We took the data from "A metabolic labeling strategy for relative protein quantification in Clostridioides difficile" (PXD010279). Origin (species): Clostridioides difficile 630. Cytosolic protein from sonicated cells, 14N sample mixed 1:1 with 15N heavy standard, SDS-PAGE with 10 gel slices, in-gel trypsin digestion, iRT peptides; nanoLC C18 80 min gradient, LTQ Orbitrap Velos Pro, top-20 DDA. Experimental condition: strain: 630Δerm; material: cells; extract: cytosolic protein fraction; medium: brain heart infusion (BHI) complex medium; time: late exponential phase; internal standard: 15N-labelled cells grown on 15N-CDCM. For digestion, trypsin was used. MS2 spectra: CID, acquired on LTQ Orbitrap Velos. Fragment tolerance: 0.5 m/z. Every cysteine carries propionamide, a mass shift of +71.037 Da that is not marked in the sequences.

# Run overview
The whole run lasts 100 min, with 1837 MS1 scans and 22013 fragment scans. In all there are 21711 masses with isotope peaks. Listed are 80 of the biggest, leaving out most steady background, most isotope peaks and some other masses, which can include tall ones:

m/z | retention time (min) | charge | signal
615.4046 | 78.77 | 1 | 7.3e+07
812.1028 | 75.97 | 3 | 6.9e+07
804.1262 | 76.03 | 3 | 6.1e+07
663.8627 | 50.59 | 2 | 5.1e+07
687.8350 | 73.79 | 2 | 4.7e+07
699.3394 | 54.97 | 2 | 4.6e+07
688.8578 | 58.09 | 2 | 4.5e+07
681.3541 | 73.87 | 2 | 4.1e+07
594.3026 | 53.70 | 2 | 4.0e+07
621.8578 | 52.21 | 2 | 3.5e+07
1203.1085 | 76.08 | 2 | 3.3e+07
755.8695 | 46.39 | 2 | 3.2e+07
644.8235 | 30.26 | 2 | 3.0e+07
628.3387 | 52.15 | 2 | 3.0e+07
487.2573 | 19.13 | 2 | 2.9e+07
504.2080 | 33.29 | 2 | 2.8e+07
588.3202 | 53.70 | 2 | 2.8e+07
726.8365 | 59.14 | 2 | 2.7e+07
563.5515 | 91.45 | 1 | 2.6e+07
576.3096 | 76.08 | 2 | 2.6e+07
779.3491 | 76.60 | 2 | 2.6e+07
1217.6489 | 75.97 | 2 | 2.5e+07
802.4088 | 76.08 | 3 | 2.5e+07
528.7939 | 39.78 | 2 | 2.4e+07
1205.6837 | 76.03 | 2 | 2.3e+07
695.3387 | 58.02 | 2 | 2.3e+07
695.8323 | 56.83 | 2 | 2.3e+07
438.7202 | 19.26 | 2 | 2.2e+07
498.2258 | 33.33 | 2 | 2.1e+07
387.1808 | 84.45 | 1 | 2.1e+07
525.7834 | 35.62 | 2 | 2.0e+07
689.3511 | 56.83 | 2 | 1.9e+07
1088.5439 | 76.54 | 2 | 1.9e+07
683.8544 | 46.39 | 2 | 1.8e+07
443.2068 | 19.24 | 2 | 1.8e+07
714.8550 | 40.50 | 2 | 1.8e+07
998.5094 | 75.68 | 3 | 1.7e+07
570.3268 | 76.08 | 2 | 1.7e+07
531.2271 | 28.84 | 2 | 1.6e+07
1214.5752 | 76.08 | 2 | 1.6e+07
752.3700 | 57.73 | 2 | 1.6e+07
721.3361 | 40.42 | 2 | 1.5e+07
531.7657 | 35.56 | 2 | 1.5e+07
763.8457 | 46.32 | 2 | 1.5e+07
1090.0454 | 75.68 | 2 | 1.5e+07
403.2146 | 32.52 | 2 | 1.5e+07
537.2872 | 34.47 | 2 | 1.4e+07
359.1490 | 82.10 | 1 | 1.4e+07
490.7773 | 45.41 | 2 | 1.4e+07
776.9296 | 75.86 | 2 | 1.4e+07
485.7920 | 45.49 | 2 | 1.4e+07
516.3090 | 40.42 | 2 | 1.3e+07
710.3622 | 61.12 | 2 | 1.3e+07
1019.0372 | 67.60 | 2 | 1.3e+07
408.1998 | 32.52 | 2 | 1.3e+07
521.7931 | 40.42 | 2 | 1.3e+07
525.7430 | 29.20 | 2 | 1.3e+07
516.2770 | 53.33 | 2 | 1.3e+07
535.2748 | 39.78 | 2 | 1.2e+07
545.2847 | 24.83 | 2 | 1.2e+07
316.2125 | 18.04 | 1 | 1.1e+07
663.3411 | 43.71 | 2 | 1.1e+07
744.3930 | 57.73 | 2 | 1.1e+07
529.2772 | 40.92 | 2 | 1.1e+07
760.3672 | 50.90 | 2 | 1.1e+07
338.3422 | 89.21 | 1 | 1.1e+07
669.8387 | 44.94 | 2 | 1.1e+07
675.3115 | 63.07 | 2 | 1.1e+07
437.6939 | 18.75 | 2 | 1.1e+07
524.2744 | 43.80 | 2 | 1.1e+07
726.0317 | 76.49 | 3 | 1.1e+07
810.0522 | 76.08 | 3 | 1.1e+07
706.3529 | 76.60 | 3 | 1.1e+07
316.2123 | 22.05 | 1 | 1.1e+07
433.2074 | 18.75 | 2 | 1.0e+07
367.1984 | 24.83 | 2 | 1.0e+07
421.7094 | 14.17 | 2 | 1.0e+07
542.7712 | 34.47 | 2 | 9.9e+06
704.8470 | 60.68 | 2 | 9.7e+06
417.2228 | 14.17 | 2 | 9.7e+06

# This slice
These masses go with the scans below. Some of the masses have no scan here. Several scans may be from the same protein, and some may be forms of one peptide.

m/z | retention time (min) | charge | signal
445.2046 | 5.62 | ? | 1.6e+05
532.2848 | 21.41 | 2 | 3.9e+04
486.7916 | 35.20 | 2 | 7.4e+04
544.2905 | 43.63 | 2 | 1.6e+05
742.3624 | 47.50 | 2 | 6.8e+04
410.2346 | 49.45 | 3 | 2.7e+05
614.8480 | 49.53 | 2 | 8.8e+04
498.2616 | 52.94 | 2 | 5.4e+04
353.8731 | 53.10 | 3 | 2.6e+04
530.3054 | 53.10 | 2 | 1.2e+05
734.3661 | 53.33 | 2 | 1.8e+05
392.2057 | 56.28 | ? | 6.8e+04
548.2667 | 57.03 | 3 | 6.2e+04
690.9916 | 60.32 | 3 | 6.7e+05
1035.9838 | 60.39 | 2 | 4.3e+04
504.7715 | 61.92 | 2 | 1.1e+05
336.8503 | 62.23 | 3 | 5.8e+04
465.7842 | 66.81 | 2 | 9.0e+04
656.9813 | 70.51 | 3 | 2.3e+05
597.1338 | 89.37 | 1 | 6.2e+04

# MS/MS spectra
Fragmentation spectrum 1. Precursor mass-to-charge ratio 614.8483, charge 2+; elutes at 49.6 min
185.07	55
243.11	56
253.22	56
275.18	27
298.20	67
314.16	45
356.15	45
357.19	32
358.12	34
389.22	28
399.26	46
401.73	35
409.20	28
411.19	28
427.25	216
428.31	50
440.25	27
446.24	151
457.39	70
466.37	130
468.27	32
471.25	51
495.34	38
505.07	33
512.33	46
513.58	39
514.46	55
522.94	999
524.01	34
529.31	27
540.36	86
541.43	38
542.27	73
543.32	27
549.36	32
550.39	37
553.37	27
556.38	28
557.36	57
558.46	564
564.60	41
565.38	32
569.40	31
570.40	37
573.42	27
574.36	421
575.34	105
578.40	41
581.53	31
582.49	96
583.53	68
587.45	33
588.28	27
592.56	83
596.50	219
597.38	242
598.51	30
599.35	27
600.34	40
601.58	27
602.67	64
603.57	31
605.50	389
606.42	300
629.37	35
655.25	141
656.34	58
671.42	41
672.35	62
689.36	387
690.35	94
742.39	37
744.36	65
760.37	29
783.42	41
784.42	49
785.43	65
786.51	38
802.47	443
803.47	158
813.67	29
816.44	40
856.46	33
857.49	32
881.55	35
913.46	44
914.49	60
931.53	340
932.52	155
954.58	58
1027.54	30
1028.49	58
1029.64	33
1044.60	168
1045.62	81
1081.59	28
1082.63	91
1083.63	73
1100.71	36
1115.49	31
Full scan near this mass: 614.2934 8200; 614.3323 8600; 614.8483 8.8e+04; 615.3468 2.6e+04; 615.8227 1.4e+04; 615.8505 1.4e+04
Potential peptides:
1. IALEIDKGNQK (firm)
Source protein: DUF4132 domain-containing protein (CD630_03400, Q18D80)
Annotation: 185.07 [b2+] | 275.18 [y2+] | 298.20 [b3+] | 389.22 [y3+] | 399.26 [a4+] | 409.20 [b4-H2O+] | 427.25 [b4+] | 446.24 [y4+] | 466.37 [y8++] | 522.94 [y9++] | 540.36 [b5+] | 541.43 [b5+ iso1] | 557.36 [y5-NH3+] | 558.46 [y10++] | 574.36 [y5+] | 575.34 [y5+ iso1] | 605.50 [parent-H2O++] | 655.25 [b6+] | 656.34 [b6+ iso1] | 671.42 [y6-H2O+] | 672.35 [y6-NH3+] | 689.36 [y6+] | 690.35 [y6+ iso1] | 783.42 [b7+] | 784.42 [y7-H2O+] | 785.43 [y7-NH3+] | 786.51 [y7-NH3+ iso1] | 802.47 [y7+] | 803.47 [y7+ iso1] | 913.46 [y8-H2O+] | 914.49 [y8-NH3+] | 931.53 [y8+] | 932.52 [y8+ iso1] | 954.58 [b9+] | 1027.54 [y9-NH3+] | 1044.60 [y9+] | 1045.62 [y9+ iso1] | 1082.63 [b10+] | 1083.63 [b10+ iso1]

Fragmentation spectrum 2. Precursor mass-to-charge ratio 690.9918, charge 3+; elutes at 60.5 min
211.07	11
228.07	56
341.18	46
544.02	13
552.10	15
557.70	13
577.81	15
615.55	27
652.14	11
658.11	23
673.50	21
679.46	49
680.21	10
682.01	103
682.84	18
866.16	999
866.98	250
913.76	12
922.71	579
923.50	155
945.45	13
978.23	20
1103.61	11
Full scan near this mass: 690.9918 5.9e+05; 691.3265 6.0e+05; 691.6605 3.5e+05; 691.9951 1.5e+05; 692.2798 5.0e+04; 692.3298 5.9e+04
Potential peptides:
1. VQIPEQFDFKDDSNSSSK (tentative)
Source protein: DUF4132 domain-containing protein (CD630_03400, Q18D80), if the peptide is right
Annotation: 228.07 [b2+] | 341.18 [b3+] | 658.11 [y17+++] | 866.16 [y15++] | 922.71 [y16++]

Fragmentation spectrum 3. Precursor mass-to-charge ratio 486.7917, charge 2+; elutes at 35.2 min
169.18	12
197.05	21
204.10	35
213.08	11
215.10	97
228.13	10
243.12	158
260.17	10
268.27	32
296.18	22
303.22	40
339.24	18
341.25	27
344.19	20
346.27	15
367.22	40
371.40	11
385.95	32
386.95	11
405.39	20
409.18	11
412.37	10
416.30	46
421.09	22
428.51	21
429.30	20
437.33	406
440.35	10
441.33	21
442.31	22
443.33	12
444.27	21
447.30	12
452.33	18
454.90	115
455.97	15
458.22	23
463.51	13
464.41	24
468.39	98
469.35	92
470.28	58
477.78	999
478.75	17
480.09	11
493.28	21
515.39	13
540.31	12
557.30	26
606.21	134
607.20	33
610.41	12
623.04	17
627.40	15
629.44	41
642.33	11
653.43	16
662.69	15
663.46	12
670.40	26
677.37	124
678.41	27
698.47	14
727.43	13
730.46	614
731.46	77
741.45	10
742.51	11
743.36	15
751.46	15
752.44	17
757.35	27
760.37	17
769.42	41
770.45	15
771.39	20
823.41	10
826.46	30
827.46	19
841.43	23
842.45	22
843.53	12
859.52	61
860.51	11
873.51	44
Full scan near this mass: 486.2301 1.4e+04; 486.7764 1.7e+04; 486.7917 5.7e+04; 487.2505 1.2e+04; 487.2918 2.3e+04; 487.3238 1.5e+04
Potential peptides:
1. IETNVIVGK (firm)
Source protein: Glutamate synthase (aspB1, Q18C58)
Annotation: 204.10 [y2+] | 215.10 [a2+] | 243.12 [b2+] | 303.22 [y3+] | 344.19 [b3+] | 416.30 [y4+] | 458.22 [b4+] | 477.78 [parent-H2O++] | 557.30 [b5+] | 629.44 [y6+] | 670.40 [b6+] | 730.46 [y7+] | 731.46 [y7+ iso1] | 769.42 [b7+] | 770.45 [b7+ iso1] | 826.46 [b8+] | 827.46 [b8+ iso1] | 841.43 [y8-H2O+] | 859.52 [y8+] | 860.51 [y8+ iso1]

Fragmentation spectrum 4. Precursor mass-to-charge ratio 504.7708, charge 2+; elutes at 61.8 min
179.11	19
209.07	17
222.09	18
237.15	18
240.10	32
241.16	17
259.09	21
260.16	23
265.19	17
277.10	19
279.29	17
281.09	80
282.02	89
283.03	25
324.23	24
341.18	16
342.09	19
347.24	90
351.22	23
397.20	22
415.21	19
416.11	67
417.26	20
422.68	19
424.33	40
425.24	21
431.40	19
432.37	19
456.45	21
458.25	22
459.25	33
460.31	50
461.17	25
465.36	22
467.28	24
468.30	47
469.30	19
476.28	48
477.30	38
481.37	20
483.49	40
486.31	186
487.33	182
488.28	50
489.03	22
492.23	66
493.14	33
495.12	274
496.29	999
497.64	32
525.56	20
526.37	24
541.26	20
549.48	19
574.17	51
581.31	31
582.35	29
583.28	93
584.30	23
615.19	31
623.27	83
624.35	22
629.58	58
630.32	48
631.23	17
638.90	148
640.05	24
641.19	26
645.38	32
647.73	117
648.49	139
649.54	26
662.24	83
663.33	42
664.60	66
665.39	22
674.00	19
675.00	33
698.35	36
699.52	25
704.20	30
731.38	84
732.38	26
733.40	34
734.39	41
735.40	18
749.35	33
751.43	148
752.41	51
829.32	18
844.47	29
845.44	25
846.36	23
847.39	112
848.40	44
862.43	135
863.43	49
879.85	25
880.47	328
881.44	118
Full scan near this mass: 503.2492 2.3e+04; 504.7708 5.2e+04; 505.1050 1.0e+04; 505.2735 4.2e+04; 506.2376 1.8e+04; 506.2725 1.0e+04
Potential peptides:
1. KEQFESLK (firm)
Source protein: DUF4132 domain-containing protein (CD630_03400, Q18D80)
Annotation: 240.10 [b2-H2O+] | 260.16 [y2+] | 347.24 [y3+] | 458.25 [y4-H2O+] | 459.25 [y4-NH3+] | 476.28 [y4+] | 623.27 [y5+] | 624.35 [y5+ iso1] | 645.38 [b5-NH3+] | 662.24 [b5+] | 663.33 [b5+ iso1] | 731.38 [b6-H2O+] | 733.40 [y6-H2O+] | 734.39 [y6-NH3+] | 735.40 [y6-NH3+ iso1] | 749.35 [b6+] | 751.43 [y6+] | 752.41 [y6+ iso1] | 844.47 [b7-H2O+] | 862.43 [b7+] | 880.47 [y7+] | 881.44 [y7+ iso1]

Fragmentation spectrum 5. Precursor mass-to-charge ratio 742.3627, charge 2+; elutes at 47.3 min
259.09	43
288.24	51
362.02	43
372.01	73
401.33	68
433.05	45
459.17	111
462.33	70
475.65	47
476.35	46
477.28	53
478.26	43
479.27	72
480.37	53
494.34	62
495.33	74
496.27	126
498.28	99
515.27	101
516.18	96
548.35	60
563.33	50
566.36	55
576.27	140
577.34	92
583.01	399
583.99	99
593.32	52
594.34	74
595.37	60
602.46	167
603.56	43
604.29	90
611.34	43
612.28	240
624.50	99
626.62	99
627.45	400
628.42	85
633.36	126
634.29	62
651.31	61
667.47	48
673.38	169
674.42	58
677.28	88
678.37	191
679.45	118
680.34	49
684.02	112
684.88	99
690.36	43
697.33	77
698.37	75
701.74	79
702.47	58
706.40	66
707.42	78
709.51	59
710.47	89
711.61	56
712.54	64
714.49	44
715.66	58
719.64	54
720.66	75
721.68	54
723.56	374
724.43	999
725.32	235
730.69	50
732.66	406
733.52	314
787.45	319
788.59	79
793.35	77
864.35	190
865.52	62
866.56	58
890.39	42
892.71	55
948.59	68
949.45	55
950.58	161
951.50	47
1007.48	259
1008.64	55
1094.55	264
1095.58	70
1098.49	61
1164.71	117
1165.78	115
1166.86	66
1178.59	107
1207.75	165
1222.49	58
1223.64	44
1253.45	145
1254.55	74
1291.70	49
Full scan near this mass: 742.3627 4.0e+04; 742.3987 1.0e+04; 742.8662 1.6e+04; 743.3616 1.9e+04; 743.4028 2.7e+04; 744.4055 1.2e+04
Potential peptides:
1. EM[Oxidation]ISGYNASNIIR (firm)
Source protein: DUF4132 domain-containing protein (CD630_03400, Q18D80)
Annotation: 259.09 [b2-H2O+] | 288.24 [y2+] | 401.33 [y3+] | 459.17 [b4-H2O+] | 477.28 [b4+] | 498.28 [y4-NH3+] | 515.27 [y4+] | 602.46 [y5+] | 603.56 [y5+ iso1] | 604.29 [y11++] | 673.38 [y6+] | 674.42 [y6+ iso1] | 697.33 [b6+] | 787.45 [y7+] | 788.59 [y7+ iso1] | 793.35 [b7-H2O+] | 864.35 [b8-H2O+] | 865.52 [b8-H2O+ iso1] | 950.58 [y8+] | 1007.48 [y9+] | 1008.64 [y9+ iso1] | 1094.55 [y10+] | 1095.58 [y10+ iso1] | 1178.59 [b11-H2O+] | 1207.75 [y11+] | 1291.70 [b12-H2O+]

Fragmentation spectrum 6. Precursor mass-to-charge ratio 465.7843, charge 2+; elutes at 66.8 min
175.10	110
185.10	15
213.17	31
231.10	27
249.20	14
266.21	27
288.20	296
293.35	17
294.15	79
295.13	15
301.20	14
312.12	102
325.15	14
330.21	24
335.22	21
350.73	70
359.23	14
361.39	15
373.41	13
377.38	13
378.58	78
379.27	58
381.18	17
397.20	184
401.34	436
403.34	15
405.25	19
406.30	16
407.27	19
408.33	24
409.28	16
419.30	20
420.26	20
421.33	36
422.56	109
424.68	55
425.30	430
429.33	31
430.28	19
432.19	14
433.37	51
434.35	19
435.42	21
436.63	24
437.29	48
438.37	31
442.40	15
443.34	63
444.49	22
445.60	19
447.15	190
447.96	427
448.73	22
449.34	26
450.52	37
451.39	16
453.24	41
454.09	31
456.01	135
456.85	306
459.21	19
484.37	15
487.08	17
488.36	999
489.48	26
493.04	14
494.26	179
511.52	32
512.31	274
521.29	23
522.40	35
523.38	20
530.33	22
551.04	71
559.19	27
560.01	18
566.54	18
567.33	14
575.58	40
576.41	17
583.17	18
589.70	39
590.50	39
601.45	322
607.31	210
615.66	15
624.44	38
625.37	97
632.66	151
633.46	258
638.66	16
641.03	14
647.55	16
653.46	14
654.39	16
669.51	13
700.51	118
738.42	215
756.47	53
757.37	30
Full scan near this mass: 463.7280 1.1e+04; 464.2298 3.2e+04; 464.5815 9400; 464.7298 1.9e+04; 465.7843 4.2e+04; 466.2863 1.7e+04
Potential peptides:
1. ETVLSLLR (firm)
Source protein: DUF4132 domain-containing protein (CD630_03400, Q18D80)
Annotation: 175.10 [y1+] | 213.17 [b2-H2O+] | 231.10 [b2+] | 288.20 [y2+] | 312.12 [b3-H2O+] | 330.21 [b3+] | 401.34 [y3+] | 425.30 [b4-H2O+] | 443.34 [b4+] | 444.49 [b4+ iso1] | 456.85 [parent-H2O++] | 488.36 [y4+] | 489.48 [y4+ iso1] | 512.31 [b5-H2O+] | 530.33 [b5+] | 601.45 [y5+] | 625.37 [b6-H2O+] | 700.51 [y6+] | 738.42 [b7-H2O+] | 756.47 [b7+] | 757.37 [b7+ iso1]

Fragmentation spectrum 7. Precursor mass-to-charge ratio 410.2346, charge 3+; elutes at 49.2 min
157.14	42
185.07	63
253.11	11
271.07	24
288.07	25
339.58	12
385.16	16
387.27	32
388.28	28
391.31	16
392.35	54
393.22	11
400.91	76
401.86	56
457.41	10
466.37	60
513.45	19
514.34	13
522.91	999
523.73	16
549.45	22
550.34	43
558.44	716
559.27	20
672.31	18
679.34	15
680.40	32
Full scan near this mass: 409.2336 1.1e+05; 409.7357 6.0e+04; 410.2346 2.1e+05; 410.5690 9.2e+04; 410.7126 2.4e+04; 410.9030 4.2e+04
Same neutral mass as scan 1, at another charge and at about the same time. Recurring here: that scan's b2+, y8++, y9++ and y10++.
Potential peptides:
1. IALEIDKGNQK (firm)
Source protein: DUF4132 domain-containing protein (CD630_03400, Q18D80)
Annotation: 157.14 [a2+] | 185.07 [b2+] | 392.35 [b7++] | 466.37 [y8++] | 522.91 [y9++] | 549.45 [y10-H2O++] | 558.44 [y10++]

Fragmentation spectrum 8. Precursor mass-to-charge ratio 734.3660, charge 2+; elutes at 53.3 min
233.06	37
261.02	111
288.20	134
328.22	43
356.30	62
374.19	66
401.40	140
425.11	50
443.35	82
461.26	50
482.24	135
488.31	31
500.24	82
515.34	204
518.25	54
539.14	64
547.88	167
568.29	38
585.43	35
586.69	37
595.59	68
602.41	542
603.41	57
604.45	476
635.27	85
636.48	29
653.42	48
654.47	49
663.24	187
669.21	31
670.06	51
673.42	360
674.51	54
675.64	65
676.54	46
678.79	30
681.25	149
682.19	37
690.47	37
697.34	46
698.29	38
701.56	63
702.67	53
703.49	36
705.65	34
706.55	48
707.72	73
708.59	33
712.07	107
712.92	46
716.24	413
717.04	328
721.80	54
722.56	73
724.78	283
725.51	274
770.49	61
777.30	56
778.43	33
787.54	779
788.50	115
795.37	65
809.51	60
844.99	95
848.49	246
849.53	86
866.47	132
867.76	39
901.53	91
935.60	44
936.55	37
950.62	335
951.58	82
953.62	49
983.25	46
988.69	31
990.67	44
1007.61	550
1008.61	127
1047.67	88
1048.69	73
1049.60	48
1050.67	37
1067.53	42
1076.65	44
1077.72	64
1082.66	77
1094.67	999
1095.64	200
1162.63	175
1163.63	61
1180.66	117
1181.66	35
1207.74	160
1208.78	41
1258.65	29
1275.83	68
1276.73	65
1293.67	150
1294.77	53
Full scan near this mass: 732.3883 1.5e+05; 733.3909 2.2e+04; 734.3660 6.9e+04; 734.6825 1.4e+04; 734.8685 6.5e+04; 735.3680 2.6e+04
Against scan 5, the neutral mass is about 15.99 Da lighter. Shared peaks include scan 5's y5+, y6+, y7+, y8+, y9+, y10+, y11+ and y11++. Shifted by that mass: that scan's b4+ to 461.26, b6+ to 681.25.
Potential peptides:
1. EMISGYNASNIIR (firm)
Source protein: DUF4132 domain-containing protein (CD630_03400, Q18D80)
Annotation: 288.20 [y2+] | 356.30 [b3-H2O+] | 374.19 [b3+] | 401.40 [y3+] | 443.35 [b4-H2O+] | 461.26 [b4+] | 500.24 [b5-H2O+] | 515.34 [y4+] | 518.25 [b5+] | 547.88 [y10++] | 585.43 [y5-NH3+] | 602.41 [y5+] | 603.41 [y5+ iso1] | 604.45 [y11++] | 653.42 [a6+] | 673.42 [y6+] | 674.51 [y6+ iso1] | 681.25 [b6+] | 682.19 [b6+ iso1] | 725.51 [parent-H2O++] | 770.49 [y7-NH3+] | 787.54 [y7+] | 788.50 [y7+ iso1] | 795.37 [b7+] | 848.49 [b8-H2O+] | 849.53 [b8-H2O+ iso1] | 866.47 [b8+] | 950.62 [y8+] | 951.58 [y8+ iso1] | 953.62 [b9+] | 990.67 [y9-NH3+] | 1007.61 [y9+] | 1008.61 [y9+ iso1] | 1067.53 [b10+] | 1076.65 [y10-H2O+] | 1094.67 [y10+] | 1095.64 [y10+ iso1] | 1162.63 [b11-H2O+] | 1180.66 [b11+] | 1181.66 [b11+ iso1] | 1207.74 [y11+] | 1208.78 [y11+ iso1] | 1293.67 [b12+] | 1294.77 [b12+ iso1]

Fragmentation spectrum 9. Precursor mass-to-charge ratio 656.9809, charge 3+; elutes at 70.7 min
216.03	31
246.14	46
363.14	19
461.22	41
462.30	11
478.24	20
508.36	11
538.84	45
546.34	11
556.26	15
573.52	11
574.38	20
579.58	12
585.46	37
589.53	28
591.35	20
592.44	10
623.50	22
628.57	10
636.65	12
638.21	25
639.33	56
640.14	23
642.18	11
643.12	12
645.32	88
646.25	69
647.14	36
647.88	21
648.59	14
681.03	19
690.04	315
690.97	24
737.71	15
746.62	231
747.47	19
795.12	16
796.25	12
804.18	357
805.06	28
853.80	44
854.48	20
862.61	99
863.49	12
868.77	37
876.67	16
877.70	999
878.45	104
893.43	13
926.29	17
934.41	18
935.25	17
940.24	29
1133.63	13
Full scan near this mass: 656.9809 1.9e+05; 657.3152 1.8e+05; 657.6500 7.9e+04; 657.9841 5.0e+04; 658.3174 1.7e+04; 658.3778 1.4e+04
Potential peptides:
1. TNFDLSNTPIDKDFDAR (firm)
Source protein: DUF4132 domain-containing protein (CD630_03400, Q18D80)
Annotation: 216.03 [b2+] | 246.14 [y2+] | 461.22 [b4-NH3+] | 462.30 [b4-NH3+ iso1] | 478.24 [b4+] | 538.84 [y9++] | 574.38 [b5-NH3+] | 585.46 [y15+++] | 589.53 [y10++] | 690.04 [y12++] | 746.62 [y13++] | 804.18 [y14++] | 862.61 [b15++] | 877.70 [y15++]

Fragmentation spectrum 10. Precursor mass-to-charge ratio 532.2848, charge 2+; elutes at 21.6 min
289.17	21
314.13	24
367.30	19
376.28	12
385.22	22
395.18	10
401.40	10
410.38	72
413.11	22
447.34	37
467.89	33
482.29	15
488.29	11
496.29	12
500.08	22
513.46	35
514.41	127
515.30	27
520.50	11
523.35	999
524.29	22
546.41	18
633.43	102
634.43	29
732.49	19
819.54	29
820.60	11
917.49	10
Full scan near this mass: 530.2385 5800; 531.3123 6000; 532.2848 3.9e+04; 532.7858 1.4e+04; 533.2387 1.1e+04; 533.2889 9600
Potential peptides:
1. EDSVSVATKK (firm)
Source protein: DUF4132 domain-containing protein (CD630_03400, Q18D80)
Annotation: 314.13 [b3-H2O+] | 376.28 [y3+] | 410.38 [y8++] | 413.11 [b4-H2O+] | 447.34 [y4+] | 467.89 [y9++] | 523.35 [parent-H2O++] | 633.43 [y6+] | 634.43 [y6+ iso1] | 819.54 [y8+] | 820.60 [y8+ iso1]

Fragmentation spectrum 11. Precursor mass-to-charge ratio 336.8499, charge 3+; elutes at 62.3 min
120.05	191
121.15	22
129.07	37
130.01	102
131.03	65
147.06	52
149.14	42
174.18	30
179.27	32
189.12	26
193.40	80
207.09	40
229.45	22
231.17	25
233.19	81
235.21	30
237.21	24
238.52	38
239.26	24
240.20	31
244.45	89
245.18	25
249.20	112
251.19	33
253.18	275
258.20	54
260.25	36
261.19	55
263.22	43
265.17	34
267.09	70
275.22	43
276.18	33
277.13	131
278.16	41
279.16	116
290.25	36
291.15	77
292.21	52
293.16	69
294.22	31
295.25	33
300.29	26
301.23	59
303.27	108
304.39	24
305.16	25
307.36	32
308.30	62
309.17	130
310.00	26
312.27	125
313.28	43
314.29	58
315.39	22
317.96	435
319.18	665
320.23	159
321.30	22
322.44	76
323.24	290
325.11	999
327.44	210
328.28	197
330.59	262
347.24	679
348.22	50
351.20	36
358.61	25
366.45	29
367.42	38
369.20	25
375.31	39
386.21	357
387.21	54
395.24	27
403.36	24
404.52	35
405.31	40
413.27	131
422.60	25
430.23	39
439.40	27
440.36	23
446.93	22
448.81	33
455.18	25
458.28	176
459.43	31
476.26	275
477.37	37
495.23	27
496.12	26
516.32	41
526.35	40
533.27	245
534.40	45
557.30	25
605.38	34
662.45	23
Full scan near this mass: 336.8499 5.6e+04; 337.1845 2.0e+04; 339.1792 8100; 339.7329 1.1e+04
Same neutral mass as scan 4, in a different charge state and at about the same time. Shared peaks include scan 4's y2+, y3+ and y4+.
Potential peptides:
1. KEQFESLK (firm)
Source protein: DUF4132 domain-containing protein (CD630_03400, Q18D80)
Annotation: 120.05 [F immonium] | 130.01 [y1-NH3+ or b2++] | 260.25 [y2+] | 303.27 [y5-H2O++] | 312.27 [y5++] | 347.24 [y3+] | 386.21 [b3+] | 387.21 [b3+ iso1] | 476.26 [y4+] | 477.37 [y4+ iso1] | 533.27 [b4+] | 534.40 [b4+ iso1]

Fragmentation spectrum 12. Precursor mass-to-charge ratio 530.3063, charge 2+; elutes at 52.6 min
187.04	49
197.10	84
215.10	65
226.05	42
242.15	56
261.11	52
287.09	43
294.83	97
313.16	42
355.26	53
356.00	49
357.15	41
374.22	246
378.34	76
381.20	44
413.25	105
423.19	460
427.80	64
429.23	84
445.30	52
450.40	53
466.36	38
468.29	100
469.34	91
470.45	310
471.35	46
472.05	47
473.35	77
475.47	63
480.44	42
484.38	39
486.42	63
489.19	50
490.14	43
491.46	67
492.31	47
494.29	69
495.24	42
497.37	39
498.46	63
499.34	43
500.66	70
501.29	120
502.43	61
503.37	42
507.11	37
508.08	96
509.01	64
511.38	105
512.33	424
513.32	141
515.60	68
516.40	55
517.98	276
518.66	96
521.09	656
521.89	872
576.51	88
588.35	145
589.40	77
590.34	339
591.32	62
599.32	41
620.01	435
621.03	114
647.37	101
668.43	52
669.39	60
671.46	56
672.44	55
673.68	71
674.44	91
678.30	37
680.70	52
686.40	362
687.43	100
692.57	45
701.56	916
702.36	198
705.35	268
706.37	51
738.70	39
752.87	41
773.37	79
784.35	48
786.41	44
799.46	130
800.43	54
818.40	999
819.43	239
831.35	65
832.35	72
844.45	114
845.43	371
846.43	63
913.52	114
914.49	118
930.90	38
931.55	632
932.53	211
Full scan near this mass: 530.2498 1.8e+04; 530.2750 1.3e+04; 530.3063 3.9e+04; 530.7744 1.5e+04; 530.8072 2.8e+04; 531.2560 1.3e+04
Potential peptides:
1. KILDTDINK (firm)
Source protein: DUF4132 domain-containing protein (CD630_03400, Q18D80)
Annotation: 242.15 [b2+] | 261.11 [y2+] | 355.26 [b3+] | 374.22 [y3+] | 470.45 [b4+] | 489.19 [y4+] | 521.09 [parent-H2O++] | 590.34 [y5+] | 591.32 [y5+ iso1] | 668.43 [b6-H2O+] | 669.39 [b6-NH3+] | 686.40 [b6+] | 687.43 [b6+ iso1] | 705.35 [y6+] | 706.37 [y6+ iso1] | 799.46 [b7+] | 818.40 [y7+] | 819.43 [y7+ iso1] | 913.52 [b8+] | 914.49 [y8-NH3+] | 931.55 [y8+] | 932.53 [y8+ iso1]

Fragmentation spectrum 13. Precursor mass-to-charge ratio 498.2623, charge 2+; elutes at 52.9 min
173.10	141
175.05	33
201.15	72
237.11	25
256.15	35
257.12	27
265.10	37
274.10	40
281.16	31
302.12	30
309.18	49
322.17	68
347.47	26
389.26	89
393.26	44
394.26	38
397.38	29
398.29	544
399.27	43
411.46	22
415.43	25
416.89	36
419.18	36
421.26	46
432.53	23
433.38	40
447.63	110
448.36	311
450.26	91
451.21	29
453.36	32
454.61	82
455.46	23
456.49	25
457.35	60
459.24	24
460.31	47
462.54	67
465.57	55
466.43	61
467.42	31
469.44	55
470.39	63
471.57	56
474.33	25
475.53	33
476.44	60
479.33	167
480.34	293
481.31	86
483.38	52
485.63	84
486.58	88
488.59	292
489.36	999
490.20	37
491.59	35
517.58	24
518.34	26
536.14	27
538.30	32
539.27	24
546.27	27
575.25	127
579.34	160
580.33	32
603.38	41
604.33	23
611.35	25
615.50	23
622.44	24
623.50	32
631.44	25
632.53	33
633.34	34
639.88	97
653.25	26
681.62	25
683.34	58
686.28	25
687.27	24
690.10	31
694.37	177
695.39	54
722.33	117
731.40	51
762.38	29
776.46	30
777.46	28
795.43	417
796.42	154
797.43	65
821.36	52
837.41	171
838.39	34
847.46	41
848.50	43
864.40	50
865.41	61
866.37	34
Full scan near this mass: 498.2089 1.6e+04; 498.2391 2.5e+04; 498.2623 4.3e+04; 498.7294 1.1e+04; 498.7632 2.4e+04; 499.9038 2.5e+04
Potential peptides:
1. SLTDEKFR (firm)
Source protein: DUF4132 domain-containing protein (CD630_03400, Q18D80)
Annotation: 173.10 [a2+] | 175.05 [y1+] | 201.15 [b2+] | 302.12 [b3+] | 322.17 [y2+] | 389.26 [a4+ or y6-H2O++] | 398.29 [y6++] | 450.26 [y3+] | 451.21 [y3+ iso1] | 489.36 [parent-H2O++] | 546.27 [b5+] | 579.34 [y4+] | 580.33 [y4+ iso1] | 694.37 [y5+] | 695.39 [y5+ iso1] | 795.43 [y6+] | 796.42 [y6+ iso1] | 821.36 [b7+]

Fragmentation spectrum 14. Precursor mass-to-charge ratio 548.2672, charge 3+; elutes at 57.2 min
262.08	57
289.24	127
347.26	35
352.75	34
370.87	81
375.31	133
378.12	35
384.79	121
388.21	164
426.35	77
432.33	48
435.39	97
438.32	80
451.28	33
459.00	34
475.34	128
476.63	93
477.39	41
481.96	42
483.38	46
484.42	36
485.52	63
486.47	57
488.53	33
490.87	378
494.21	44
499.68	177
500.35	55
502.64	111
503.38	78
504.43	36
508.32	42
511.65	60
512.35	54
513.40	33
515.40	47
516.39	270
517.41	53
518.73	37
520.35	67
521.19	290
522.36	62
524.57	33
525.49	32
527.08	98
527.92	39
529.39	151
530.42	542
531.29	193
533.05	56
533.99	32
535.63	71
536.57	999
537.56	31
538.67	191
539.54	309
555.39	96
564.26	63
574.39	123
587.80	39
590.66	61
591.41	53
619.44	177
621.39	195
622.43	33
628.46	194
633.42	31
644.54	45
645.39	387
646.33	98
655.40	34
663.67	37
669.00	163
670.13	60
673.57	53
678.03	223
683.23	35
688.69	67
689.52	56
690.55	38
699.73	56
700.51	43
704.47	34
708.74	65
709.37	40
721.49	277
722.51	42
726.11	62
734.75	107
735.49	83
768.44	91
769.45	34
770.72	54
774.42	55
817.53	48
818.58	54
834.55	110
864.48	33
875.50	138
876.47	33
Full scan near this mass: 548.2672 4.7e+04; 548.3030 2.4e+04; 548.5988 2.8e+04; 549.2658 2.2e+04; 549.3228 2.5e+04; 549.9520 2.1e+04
Potential peptides:
1. AHELGLM[Oxidation]TEEQVNR (firm)
Source protein: DUF4132 domain-containing protein (CD630_03400, Q18D80)
Annotation: 289.24 [y2+] | 384.79 [b7++] | 388.21 [y3+] | 435.39 [b8++] | 438.32 [y7++] | 451.28 [b4+] | 490.87 [b9-H2O++] | 499.68 [b9++] | 508.32 [b5+] | 516.39 [y4+] | 517.41 [y4+ iso1] | 555.39 [b10-H2O++] | 619.44 [b11-H2O++] | 621.39 [b6+] | 622.43 [b6+ iso1] | 628.46 [b11++] | 645.39 [y5+] | 646.33 [y5+ iso1] | 669.00 [b12-H2O++] | 678.03 [b12++] | 768.44 [b7+] | 769.45 [b7+ iso1] | 774.42 [y6+] | 875.50 [y7+] | 876.47 [y7+ iso1]

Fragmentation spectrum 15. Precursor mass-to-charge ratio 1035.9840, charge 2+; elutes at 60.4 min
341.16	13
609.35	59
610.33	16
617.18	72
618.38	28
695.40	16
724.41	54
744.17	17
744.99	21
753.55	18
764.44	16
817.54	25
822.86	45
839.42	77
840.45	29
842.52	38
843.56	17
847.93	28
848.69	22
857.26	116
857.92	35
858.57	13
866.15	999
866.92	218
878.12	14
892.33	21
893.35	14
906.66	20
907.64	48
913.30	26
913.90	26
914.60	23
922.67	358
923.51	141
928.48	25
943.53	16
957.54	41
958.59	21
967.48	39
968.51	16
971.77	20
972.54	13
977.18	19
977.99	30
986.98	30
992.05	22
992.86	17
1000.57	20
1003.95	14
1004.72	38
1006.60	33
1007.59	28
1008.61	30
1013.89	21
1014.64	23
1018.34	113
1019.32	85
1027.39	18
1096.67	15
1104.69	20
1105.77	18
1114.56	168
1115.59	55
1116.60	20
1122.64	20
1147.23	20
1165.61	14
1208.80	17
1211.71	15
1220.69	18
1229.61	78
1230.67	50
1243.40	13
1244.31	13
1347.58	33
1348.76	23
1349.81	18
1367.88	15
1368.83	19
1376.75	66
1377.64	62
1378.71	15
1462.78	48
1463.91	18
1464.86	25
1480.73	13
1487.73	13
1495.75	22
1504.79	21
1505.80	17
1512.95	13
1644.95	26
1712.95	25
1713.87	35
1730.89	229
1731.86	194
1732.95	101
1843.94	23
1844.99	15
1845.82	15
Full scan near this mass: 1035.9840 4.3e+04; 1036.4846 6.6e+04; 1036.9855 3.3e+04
Potential peptides:
1. VQIPEQFDFKDDSNSSSK (firm)
Source protein: DUF4132 domain-containing protein (CD630_03400, Q18D80)
Annotation: 609.35 [y6+] | 610.33 [y6+ iso1] | 724.41 [y7+] | 817.54 [y14++] | 839.42 [y8+] | 840.45 [y8+ iso1] | 842.52 [b7+] | 843.56 [b7+ iso1] | 857.26 [y15-H2O++] | 866.15 [y15++] | 922.67 [y16++] | 957.54 [b8+] | 958.59 [b8+ iso1] | 967.48 [y9+] | 968.51 [y9+ iso1] | 1104.69 [b9+] | 1114.56 [y10+] | 1115.59 [y10+ iso1] | 1229.61 [y11+] | 1230.67 [y11+ iso1] | 1376.75 [y12+] | 1377.64 [y12+ iso1] | 1462.78 [b12+] | 1463.91 [b12+ iso1] | 1504.79 [y13+] | 1505.80 [y13+ iso1] | 1712.95 [y15-H2O+] | 1713.87 [y15-NH3+] | 1730.89 [y15+] | 1731.86 [y15+ iso1] | 1843.94 [y16+] | 1844.99 [y16+ iso1]

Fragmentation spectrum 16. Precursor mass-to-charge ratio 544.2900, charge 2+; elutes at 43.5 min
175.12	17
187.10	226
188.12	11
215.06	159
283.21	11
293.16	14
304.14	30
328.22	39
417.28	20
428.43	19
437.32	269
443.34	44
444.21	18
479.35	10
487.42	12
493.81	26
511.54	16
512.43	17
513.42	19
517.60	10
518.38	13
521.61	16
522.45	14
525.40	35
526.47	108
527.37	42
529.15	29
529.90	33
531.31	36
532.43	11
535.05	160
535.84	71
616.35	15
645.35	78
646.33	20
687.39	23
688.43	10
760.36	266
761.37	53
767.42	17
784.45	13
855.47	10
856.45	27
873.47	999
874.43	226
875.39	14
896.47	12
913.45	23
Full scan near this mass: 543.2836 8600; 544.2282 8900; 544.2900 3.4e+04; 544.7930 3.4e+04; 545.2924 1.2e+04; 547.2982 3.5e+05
Potential peptides:
1. TILDNNLER (firm)
Source protein: DUF4132 domain-containing protein (CD630_03400, Q18D80)
Annotation: 187.10 [a2+] | 215.06 [b2+] | 304.14 [y2+] | 328.22 [b3+] | 417.28 [y3+] | 437.32 [y7++] | 443.34 [b4+] | 444.21 [b4+ iso1] | 493.81 [y8++] | 531.31 [y4+] | 532.43 [y4+ iso1] | 535.05 [parent-H2O++] | 645.35 [y5+] | 646.33 [y5+ iso1] | 760.36 [y6+] | 761.37 [y6+ iso1] | 784.45 [b7+] | 856.45 [y7-NH3+] | 873.47 [y7+] | 874.43 [y7+ iso1] | 913.45 [b8+]

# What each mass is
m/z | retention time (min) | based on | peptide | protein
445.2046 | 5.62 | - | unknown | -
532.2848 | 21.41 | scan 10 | EDSVSVATKK | DUF4132 domain-containing protein (Q18D80)
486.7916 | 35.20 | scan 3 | IETNVIVGK | aspB1
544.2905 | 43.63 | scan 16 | TILDNNLER | DUF4132 domain-containing protein (Q18D80)
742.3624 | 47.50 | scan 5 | EM[Oxidation]ISGYNASNIIR | DUF4132 domain-containing protein (Q18D80)
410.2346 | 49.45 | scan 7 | IALEIDKGNQK | DUF4132 domain-containing protein (Q18D80)
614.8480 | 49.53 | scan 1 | IALEIDKGNQK | DUF4132 domain-containing protein (Q18D80)
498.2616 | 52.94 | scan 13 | SLTDEKFR | DUF4132 domain-containing protein (Q18D80)
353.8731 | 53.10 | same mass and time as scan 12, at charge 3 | KILDTDINK | DUF4132 domain-containing protein (Q18D80)
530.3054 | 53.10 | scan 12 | KILDTDINK | DUF4132 domain-containing protein (Q18D80)
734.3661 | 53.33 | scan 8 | EMISGYNASNIIR | DUF4132 domain-containing protein (Q18D80)
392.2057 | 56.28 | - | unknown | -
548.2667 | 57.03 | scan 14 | AHELGLM[Oxidation]TEEQVNR | DUF4132 domain-containing protein (Q18D80)
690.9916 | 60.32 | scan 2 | VQIPEQFDFKDDSNSSSK (uncertain) | DUF4132 domain-containing protein (Q18D80), if the peptide is right
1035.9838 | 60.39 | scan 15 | VQIPEQFDFKDDSNSSSK | DUF4132 domain-containing protein (Q18D80)
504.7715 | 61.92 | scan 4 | KEQFESLK | DUF4132 domain-containing protein (Q18D80)
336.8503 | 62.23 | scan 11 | KEQFESLK | DUF4132 domain-containing protein (Q18D80)
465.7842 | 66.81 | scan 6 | ETVLSLLR | DUF4132 domain-containing protein (Q18D80)
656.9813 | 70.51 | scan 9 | TNFDLSNTPIDKDFDAR | DUF4132 domain-containing protein (Q18D80)
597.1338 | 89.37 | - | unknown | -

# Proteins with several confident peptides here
- Scans 1, 4, 5, 6, 7, 8, 9, 10, 11, 12, 13, 14, 15 and 16: 11 peptides of DUF4132 domain-containing protein (CD630_03400, Q18D80). These scans cover residues 167-177, 250-258, 292-299, 398-422, 517-524, 649-666, 680-689, 693-701 and 936-962 of its 1685 residues. Scan 2 may belong here too.